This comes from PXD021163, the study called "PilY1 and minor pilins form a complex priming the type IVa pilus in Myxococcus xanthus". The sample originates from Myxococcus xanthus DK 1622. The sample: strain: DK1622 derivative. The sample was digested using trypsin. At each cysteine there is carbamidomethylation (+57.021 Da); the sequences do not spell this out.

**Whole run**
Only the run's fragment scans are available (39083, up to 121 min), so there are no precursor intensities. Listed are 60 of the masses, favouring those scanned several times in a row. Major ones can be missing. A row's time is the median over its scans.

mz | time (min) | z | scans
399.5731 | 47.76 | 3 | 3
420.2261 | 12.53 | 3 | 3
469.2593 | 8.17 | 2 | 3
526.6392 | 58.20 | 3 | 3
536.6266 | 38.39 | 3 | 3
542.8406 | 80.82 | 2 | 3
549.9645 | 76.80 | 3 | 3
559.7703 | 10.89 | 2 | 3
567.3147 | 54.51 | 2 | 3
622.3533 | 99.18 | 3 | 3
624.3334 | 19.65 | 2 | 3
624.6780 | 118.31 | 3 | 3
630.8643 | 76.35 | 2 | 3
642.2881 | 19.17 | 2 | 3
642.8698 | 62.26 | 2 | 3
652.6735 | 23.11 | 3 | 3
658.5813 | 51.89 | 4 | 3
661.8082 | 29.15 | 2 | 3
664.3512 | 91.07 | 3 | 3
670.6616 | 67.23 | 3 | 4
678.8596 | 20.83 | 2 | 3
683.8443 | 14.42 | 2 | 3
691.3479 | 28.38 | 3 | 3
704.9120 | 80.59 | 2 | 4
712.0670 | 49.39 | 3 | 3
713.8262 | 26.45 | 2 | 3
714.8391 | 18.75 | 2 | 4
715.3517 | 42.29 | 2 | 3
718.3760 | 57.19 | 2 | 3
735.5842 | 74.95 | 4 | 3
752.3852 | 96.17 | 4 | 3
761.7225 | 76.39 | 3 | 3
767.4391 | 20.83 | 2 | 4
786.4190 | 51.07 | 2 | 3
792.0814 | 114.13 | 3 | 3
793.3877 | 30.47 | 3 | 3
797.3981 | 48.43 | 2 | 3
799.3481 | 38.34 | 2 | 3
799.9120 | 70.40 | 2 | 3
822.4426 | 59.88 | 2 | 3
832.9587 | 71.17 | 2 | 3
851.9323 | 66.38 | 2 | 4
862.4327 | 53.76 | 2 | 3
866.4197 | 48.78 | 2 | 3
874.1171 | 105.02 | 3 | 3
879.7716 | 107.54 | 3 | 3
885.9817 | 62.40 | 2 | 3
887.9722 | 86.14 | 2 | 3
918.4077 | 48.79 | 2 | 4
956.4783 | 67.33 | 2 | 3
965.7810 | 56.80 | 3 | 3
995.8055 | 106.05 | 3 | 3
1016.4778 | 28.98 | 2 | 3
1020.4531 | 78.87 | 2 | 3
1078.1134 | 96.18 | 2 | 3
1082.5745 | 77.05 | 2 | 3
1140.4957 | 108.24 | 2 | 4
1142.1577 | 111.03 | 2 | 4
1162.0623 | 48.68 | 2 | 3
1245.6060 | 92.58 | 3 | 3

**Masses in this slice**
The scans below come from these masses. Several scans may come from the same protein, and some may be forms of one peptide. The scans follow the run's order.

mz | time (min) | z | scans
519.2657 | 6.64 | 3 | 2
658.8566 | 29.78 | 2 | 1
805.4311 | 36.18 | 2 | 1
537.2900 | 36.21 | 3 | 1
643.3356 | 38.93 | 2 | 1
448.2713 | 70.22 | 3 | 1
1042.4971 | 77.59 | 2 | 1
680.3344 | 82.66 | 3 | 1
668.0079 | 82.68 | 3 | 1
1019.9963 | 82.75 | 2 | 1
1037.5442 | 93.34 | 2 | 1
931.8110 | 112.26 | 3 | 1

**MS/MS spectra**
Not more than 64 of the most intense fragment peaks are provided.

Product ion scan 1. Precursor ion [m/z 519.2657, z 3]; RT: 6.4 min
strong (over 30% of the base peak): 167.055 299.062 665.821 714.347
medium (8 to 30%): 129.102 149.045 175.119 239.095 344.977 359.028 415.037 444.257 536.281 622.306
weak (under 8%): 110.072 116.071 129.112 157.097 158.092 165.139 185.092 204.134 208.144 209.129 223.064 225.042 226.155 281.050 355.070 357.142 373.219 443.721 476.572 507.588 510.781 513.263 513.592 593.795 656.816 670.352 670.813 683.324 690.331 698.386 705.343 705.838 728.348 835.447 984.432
Peptide candidates:
1) KPSGN[Deamidated]GTSRPEAPTR 99%
From: histidine kinase (MXAN_6735, Q1CXM1)
Peak identities: 714.347 = y14++, 665.821 = y13++, 536.281 = y10++, 175.119 = y1+, 444.257 = y4+, 622.306 = y12++, 670.352 = y6+, 513.592 = prec-NH3+++, 226.155 = b2+, 705.838 = y14-NH3++, 513.263 = prec-H2O+++, 705.343 = y14-H2O++, 656.816 = y13-H2O++, 209.129 = b2-NH3+, 593.795 = y11++, 157.097 = b3++, 185.092 = int(PS), 208.144 = b2-H2O+, 158.092 = y1-NH3+, 357.142 = int(PSGN[Deamidated]), 373.219 = y3+, 443.721 = b9++

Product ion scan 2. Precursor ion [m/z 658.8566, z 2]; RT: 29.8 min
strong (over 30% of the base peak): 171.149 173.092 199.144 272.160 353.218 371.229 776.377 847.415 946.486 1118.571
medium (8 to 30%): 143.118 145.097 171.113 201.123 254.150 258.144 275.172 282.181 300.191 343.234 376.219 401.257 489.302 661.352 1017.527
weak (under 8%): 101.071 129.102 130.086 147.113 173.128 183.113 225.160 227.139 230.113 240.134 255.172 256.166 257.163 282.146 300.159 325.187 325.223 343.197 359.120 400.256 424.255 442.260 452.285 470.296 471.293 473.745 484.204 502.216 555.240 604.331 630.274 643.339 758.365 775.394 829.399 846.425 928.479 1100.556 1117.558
Peptide candidates:
1) VVTAVAN[Deamidated]GDLTQK 99%
From: histidine kinase (MXAN_6735, Q1CXM1)
Peak identities: 847.415 = y8+, 171.149 = a2+, 199.144 = b2+, 776.377 = y7+, 353.218 = b4-H2O+, 173.092 = int(TA), 371.229 = b4+, 272.160 = int(VTA), 1118.571 = y11+, 946.486 = y9+, 282.181 = b3-H2O+, 300.191 = b3+, 661.352 = y6+, 376.219 = y3+, 145.097 = int(TA-CO), 489.302 = y4+, 1017.527 = y10+, 171.113 = int(AV), 254.150 = int(VTA-H2O), 201.123 = int(VT), 258.144 = y2-NH3+, 343.234 = a4+, 275.172 = y2+, 143.118 = int(AV-CO), 343.197 = int(LTQ), 829.399 = y8-H2O+, 173.128 = int(VT-CO), 147.113 = y1+, 257.163 = y2-H2O+, 129.102 = y1-H2O+, 359.120 = int(AN[Deamidated]GD), 470.296 = b5+, 325.187 = int(LTQ-H2O), 758.365 = y7-H2O+, 604.331 = y5+, 183.113 = int(VT-H2O), 230.113 = int(TQ), 452.285 = b5-H2O+, 101.071 = immonium Q, 1100.556 = y11-H2O+, 473.745 = y9++, 130.086 = y1-NH3+, 471.293 = y4-H2O+, 643.339 = y6-H2O+, 928.479 = y9-H2O+

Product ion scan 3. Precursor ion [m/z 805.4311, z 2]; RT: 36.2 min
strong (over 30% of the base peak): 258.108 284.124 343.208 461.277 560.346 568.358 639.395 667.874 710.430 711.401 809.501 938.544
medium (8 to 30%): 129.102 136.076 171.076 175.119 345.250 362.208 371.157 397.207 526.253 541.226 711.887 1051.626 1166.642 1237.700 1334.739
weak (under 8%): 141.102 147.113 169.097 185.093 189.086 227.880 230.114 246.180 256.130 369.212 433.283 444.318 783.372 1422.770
Peptide candidates:
1) STSPADLEVAAPKPAR 99%
From: histidine kinase (MXAN_6735, Q1CXM1)
Peak identities: 667.874 = y13++, 710.430 = y7+, 568.358 = y5+, 938.544 = y9+, 809.501 = y8+, 639.395 = y6+, 284.124 = int(PAD), 258.108 = b3-H2O+, 343.208 = y3+, 1334.739 = y13+, 175.119 = y1+, 1051.626 = y10+, 1166.642 = y11+, 171.076 = b2-H2O+, 371.157 = int(SPAD), 1237.700 = y12+, 526.253 = int(PADLE), 541.226 = b6-H2O+, 397.207 = int(PADL), 141.102 = int(PA-CO), 256.130 = int(SPA), 169.097 = int(PA), 189.086 = b2+, 185.093 = int(SP)

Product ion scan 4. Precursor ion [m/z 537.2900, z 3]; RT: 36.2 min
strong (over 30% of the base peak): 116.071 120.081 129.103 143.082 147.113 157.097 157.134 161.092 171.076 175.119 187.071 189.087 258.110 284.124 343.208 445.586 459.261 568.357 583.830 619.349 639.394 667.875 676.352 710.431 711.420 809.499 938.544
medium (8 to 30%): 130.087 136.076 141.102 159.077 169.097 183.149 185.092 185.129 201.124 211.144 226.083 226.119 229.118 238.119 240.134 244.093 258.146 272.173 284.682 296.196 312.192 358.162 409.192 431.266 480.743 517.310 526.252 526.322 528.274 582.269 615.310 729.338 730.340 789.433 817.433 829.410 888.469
Same neutral mass as scan 3, at another charge and at about the same time. Recurring here: scan 3's y1+, y3+, y5+, y6+, y7+, y8+, y9+ and y13++.
Peptide candidates:
1) STSPADLEVAAPKPAR 99%
From: histidine kinase (MXAN_6735, Q1CXM1)
Peak identities: 568.357 = y5+, 171.076 = b2-H2O+, 710.431 = y7+, 284.124 = int(PAD), 258.110 = b3-H2O+, 667.875 = y13++, 639.394 = y6+, 809.499 = y8+, 445.586 = y13+++, 161.092 = a2+, 619.349 = y12++, 189.087 = b2+, 175.119 = y1+, 343.208 = y3+, 938.544 = y9+, 583.830 = y11++, 526.252 = int(PADLE), 517.310 = y10-H2O++, 284.682 = y5++, 358.162 = int(DLE), 526.322 = y10++, 240.134 = int(AAP)

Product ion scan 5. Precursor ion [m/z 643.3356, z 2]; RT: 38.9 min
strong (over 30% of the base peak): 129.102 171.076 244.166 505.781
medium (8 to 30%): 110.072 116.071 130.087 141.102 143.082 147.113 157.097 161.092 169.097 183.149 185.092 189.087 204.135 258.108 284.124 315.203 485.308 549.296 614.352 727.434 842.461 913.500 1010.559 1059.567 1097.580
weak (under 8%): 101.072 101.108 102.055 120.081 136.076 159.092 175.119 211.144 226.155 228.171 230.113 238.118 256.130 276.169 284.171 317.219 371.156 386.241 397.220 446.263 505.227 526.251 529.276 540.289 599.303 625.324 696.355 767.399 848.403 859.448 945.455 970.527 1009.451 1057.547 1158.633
Compared with scan 3, this peptide measures about 324.19 Da lighter. The peaks in common include that scan's b2+. Shifted by that mass: that scan's y5+ to 244.166 (y2+ here), y6+ to 315.203 (y3+ here), y7+ to 386.241 (y4+ here), y8+ to 485.308 (y5+ here), y9+ to 614.352 (y6+ here).
Peptide candidates:
1) STSPADLEVAAPK 99%
From: histidine kinase (MXAN_6735, Q1CXM1)
Peak identities: 129.102 = y1-H2O+, 505.781 = y10++, 171.076 = b2-H2O+, 244.166 = y2+, 258.108 = b3-H2O+, 842.461 = y8+, 1010.559 = y10+, 913.500 = y9+, 147.113 = y1+, 169.097 = int(PA), 161.092 = a2+, 189.087 = b2+, 284.124 = int(PAD), 315.203 = y3+, 157.097 = int(SP-CO), 141.102 = int(PA-CO), 727.434 = y7+, 185.092 = int(SP), 614.352 = y6+, 549.296 = y11++, 143.082 = int(AA), 1097.580 = y11+, 130.087 = y1-NH3+, 485.308 = y5+, 386.241 = y4+, 540.289 = y11-H2O++, 238.118 = int(SPA-H2O), 101.108 = immonium K, 526.251 = int(PADLE), 226.155 = y2-H2O+, 371.156 = int(SPAD), 256.130 = int(SPA), 625.324 = int(PADLEV), 102.055 = immonium E

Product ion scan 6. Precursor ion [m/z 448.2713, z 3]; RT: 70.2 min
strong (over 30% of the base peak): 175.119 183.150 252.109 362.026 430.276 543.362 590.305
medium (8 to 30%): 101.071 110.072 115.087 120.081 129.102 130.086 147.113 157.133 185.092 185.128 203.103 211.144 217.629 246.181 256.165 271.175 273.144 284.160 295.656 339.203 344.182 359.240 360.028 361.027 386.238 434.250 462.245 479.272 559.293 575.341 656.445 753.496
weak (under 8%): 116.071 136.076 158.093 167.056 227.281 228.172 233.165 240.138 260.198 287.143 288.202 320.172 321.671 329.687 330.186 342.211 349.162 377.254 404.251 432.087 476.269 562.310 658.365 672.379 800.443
Peptide candidates:
1) GGHPLQPLLAALR 99%
From: histidine kinase (MXAN_6735, Q1CXM1)
Peak identities: 543.362 = y5+, 590.305 = b6+, 430.276 = y4+, 175.119 = y1+, 183.150 = int(PL-CO), 252.109 = b3+, 110.072 = immonium H, 753.496 = y7+, 101.071 = immonium Q, 359.240 = y3+, 211.144 = int(PL), 462.245 = b5+, 344.182 = b7++, 295.656 = b6++, 339.203 = int(PLQ), 157.133 = int(LA-CO), 271.175 = y2-NH3+, 256.165 = int(LAA), 656.445 = y6+, 185.128 = int(LA), 434.250 = a5+, 349.162 = b4+, 800.443 = b8+, 158.093 = y1-NH3+, 377.254 = y7++, 288.202 = y2+, 287.143 = b6-NH3++, 562.310 = a6+, 342.211 = y3-NH3+

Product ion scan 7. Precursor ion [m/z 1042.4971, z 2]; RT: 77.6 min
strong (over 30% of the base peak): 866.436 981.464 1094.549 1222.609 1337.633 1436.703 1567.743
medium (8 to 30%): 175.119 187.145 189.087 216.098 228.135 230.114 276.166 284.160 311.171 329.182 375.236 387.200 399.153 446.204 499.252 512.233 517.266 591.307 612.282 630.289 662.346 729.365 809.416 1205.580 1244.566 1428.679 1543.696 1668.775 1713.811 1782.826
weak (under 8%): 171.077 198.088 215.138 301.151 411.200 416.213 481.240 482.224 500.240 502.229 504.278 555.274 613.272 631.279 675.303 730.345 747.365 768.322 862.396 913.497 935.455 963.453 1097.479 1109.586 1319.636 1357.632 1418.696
Peptide candidates:
1) STINTMVDQLN[Deamidated]GFASEVTR 99%
From: histidine kinase (MXAN_6735, Q1CXM1)
Peak identities: 981.464 = y9+, 1337.633 = y12+, 866.436 = y8+, 1436.703 = y13+, 1094.549 = y10+, 1222.609 = y11+, 1567.743 = y14+, 175.119 = y1+, 499.252 = b5-H2O+, 284.160 = b3-H2O+, 591.307 = y5+, 662.346 = y6+, 216.098 = int(NT), 630.289 = b6-H2O+, 517.266 = b5+, 1668.775 = y15+, 276.166 = y2+, 809.416 = y7+, 329.182 = int(TIN), 1205.580 = y11-NH3+, 311.171 = int(TIN-H2O), 187.145 = int(TI-CO), 729.365 = b7-H2O+, 446.204 = int(NTMV), 189.087 = b2+, 375.236 = y3+, 228.135 = int(IN), 1782.826 = y16+, 631.279 = b6-NH3+, 416.213 = b4+, 198.088 = int(NT-H2O), 215.138 = int(TI), 504.278 = y4+, 1418.696 = y13-H2O+, 500.240 = b5-NH3+, 747.365 = b7+, 963.453 = y9-H2O+, 862.396 = b8+, 730.345 = b7-NH3+, 171.077 = b2-H2O+

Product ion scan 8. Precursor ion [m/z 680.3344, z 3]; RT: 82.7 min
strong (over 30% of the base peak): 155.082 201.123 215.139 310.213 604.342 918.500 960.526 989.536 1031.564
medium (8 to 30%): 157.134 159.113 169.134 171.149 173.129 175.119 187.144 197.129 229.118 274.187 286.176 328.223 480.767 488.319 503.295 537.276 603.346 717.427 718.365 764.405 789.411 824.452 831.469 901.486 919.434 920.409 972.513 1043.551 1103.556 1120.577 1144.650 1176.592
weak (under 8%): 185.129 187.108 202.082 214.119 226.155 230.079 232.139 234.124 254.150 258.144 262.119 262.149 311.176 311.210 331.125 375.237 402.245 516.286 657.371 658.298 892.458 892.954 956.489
Peptide candidates:
1) DLTDNVNFMASNLTTQVR 99%
From: histidine kinase (MXAN_6735, Q1CXM1)
Peak identities: 604.342 = y5+, 201.123 = a2+, 989.536 = y9+, 918.500 = y8+, 175.119 = y1+, 503.295 = y4+, 972.513 = y9-NH3+, 717.427 = y6+, 229.118 = b2+, 831.469 = y7+, 1120.577 = y10+, 1103.556 = y10-NH3+, 274.187 = y2+, 402.245 = y3+, 331.125 = int(TDN), 658.298 = b6+
Another precursor seems to contribute: ITIAPVNIFAGSR (2+, m/z 679.90): 215.139 = b2+, 262.149 = y2+, 328.223 = b3+, 537.276 = y5+, 764.405 = y7+, 960.526 = y9+, 1031.564 = y10+, 1144.650 = y11+

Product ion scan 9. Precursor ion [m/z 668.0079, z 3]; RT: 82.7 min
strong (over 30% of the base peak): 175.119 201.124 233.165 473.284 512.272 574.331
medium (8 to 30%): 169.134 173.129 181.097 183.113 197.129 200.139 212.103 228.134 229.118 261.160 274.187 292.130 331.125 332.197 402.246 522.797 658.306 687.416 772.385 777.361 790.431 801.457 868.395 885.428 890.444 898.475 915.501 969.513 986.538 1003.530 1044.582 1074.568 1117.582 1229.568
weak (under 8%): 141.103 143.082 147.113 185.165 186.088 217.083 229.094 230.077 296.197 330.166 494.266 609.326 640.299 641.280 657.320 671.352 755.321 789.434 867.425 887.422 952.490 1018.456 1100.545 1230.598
Peptide candidates:
1) DLTDNVNLMANNLTAQVR 99%
From: histidine kinase (MXAN_6735, Q1CXM1)
Peak identities: 574.331 = y5+, 201.124 = a2+, 473.284 = y4+, 175.119 = y1+, 687.416 = y6+, 986.538 = y9+, 229.118 = b2+, 915.501 = y8+, 801.457 = y7+, 969.513 = y9-NH3+, 1117.582 = y10+, 885.428 = b8+, 658.306 = b6+, 402.246 = y3+, 898.475 = y8-NH3+, 228.134 = int(NL), 200.139 = int(NL-CO), 331.125 = int(TDN), 274.187 = y2+, 1100.545 = y10-NH3+, 641.280 = b6-NH3+, 229.094 = int(NN), 330.166 = b3+, 186.088 = int(AN), 217.083 = int(TD), 230.077 = int(DN), 755.321 = b7-NH3+, 640.299 = b6-H2O+, 867.425 = b8-H2O+

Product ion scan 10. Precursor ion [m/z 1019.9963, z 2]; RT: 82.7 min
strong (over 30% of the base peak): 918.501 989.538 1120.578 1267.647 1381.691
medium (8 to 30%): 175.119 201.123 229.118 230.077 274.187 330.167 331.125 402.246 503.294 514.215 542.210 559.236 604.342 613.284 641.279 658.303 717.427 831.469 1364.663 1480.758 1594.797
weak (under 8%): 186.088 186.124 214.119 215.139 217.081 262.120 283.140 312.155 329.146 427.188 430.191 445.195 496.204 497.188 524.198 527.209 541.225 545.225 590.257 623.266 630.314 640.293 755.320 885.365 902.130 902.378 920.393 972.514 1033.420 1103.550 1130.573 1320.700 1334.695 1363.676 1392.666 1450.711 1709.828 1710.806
Same neutral mass as scan 8, in a different charge state and at about the same time. Recurring here: scan 8's y3+, y4+, y5+, y6+, y7+, y8+, y9+ and y10+.
Peptide candidates:
1) DLTDNVNFMASNLTTQVR 99%
From: histidine kinase (MXAN_6735, Q1CXM1)
Peak identities: 1381.691 = y12+, 989.538 = y9+, 1120.578 = y10+, 918.501 = y8+, 1267.647 = y11+, 604.342 = y5+, 201.123 = a2+, 175.119 = y1+, 658.303 = b6+, 229.118 = b2+, 503.294 = y4+, 831.469 = y7+, 331.125 = int(TDN), 1480.758 = y13+, 641.279 = b6-NH3+, 559.236 = b5+, 1364.663 = y12-NH3+, 542.210 = b5-NH3+, 402.246 = y3+, 717.427 = y6+, 330.167 = b3+, 274.187 = y2+, 230.077 = int(DN), 1594.797 = y14+, 430.191 = int(TDNV), 640.293 = b6-H2O+, 445.195 = b4+, 312.155 = b3-H2O+, 214.119 = int(NV), 1709.828 = y15+, 329.146 = int(DNV), 217.081 = int(TD), 755.320 = b7-NH3+, 541.225 = b5-H2O+, 186.124 = int(NV-CO), 262.120 = int(NF), 1103.550 = y10-NH3+, 630.314 = a6+, 1363.676 = y12-H2O+, 215.139 = int(LT), 972.514 = y9-NH3+

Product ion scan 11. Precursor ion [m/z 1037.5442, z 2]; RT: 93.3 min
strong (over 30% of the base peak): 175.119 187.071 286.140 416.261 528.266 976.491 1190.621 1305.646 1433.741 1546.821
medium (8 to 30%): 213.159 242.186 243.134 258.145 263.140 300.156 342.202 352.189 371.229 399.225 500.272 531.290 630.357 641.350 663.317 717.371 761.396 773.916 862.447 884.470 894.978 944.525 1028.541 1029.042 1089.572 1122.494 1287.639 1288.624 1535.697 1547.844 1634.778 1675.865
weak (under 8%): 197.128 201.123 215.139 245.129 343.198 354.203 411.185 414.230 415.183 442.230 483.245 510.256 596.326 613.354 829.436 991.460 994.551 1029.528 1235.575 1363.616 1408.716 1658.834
Peptide candidates:
1) GEVLELKDTINTMVDQLR 99%
From: histidine kinase (MXAN_6735, Q1CXM1)
Peak identities: 1305.646 = y11+, 1433.741 = y12+, 286.140 = b3+, 1190.621 = y10+, 976.491 = y8+, 416.261 = y3+, 528.266 = b5+, 1546.821 = y13+, 175.119 = y1+, 187.071 = b2+, 399.225 = b4+, 1675.865 = y14+, 1089.572 = y9+, 243.134 = int(LE), 773.916 = y13++, 884.470 = b8+, 641.350 = b6+, 500.272 = a5+, 531.290 = y4+, 862.447 = y7+, 630.357 = y5+, 1029.042 = prec-NH3++, 761.396 = y6+, 242.186 = int(LK), 717.371 = y12++, 342.202 = int(EVL), 371.229 = a4+, 213.159 = int(VL), 258.145 = a3+, 1028.541 = prec-H2O++, 1288.624 = y11-NH3+, 1287.639 = y11-H2O+, 894.978 = y15++, 1658.834 = b15+, 510.256 = b5-H2O+, 215.139 = int(TI), 613.354 = a6+, 829.436 = y14-H2O++, 197.128 = int(TI-H2O)
Another precursor seems to contribute: VGDGIVTAQIMDTWDGIER (2+, m/z 1038.50): 442.230 = b5+, 1122.494 = y9+, 1235.575 = y10+, 1634.778 = y14+

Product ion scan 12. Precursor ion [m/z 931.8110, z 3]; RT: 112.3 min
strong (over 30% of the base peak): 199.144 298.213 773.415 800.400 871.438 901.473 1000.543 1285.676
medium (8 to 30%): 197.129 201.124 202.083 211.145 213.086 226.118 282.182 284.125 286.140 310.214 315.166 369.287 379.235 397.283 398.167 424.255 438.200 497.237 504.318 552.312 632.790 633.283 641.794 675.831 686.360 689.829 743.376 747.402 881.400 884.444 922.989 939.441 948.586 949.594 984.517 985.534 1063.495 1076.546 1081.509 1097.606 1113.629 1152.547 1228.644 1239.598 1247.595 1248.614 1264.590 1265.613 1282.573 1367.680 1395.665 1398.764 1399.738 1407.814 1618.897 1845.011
Peptide candidates:
1) GDWAHSINSINSLIGDLVQPTTEVAR 90%
From: histidine kinase (MXAN_6735, Q1CXM1)
Peak identities: 773.415 = y7+, 901.473 = y8+, 1285.676 = y12+, 1000.543 = y9+, 641.794 = b12++, 632.790 = b12-H2O++, 286.140 = int(IGD), 1398.764 = y13+, 633.283 = b12-NH3++, 884.444 = y8-NH3+, 1228.644 = y11+, 1081.509 = b10+, 1113.629 = y10+, 315.166 = int(SIN), 1367.680 = a13+, 1282.573 = b12+, 1063.495 = b10-H2O+, 1395.665 = b13+, 881.400 = b8+, 689.829 = b13-NH3++
Another precursor seems to contribute: VVVVPALAAQPQPDPLVLLAGGPGQAASR (3+, m/z 931.20): 199.144 = b2+, 298.213 = b3+, 397.283 = b4+, 686.360 = y7+, 743.376 = y8+, 800.400 = y9+, 871.438 = y10+, 948.586 = b10+, 984.517 = y11+, 1097.606 = y12+, 1618.897 = y17+

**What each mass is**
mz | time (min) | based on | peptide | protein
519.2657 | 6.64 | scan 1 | KPSGN[Deamidated]GTSRPEAPTR | histidine kinase (Q1CXM1)
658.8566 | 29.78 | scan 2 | VVTAVAN[Deamidated]GDLTQK | histidine kinase (Q1CXM1)
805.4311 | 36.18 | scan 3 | STSPADLEVAAPKPAR | histidine kinase (Q1CXM1)
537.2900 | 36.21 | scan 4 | STSPADLEVAAPKPAR | histidine kinase (Q1CXM1)
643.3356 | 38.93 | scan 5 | STSPADLEVAAPK | histidine kinase (Q1CXM1)
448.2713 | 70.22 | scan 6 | GGHPLQPLLAALR | histidine kinase (Q1CXM1)
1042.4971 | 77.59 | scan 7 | STINTMVDQLN[Deamidated]GFASEVTR | histidine kinase (Q1CXM1)
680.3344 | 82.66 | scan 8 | DLTDNVNFMASNLTTQVR | histidine kinase (Q1CXM1)
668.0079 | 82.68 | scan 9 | DLTDNVNLMANNLTAQVR | histidine kinase (Q1CXM1)
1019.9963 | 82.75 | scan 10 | DLTDNVNFMASNLTTQVR | histidine kinase (Q1CXM1)
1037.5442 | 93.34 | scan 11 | GEVLELKDTINTMVDQLR | histidine kinase (Q1CXM1)
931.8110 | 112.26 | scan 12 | GDWAHSINSINSLIGDLVQPTTEVAR | histidine kinase (Q1CXM1)

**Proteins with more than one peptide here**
- Scans 1, 2, 3, 4, 5, 6, 7, 8, 9, 10, 11 and 12: 10 peptides of histidine kinase (MXAN_6735, Q1CXM1). These scans cover residues 21-35, 57-72, 91-103, 168-193, 269-286, 317-335, 361-378, 383-395 and 494-511 of its 2478 residues.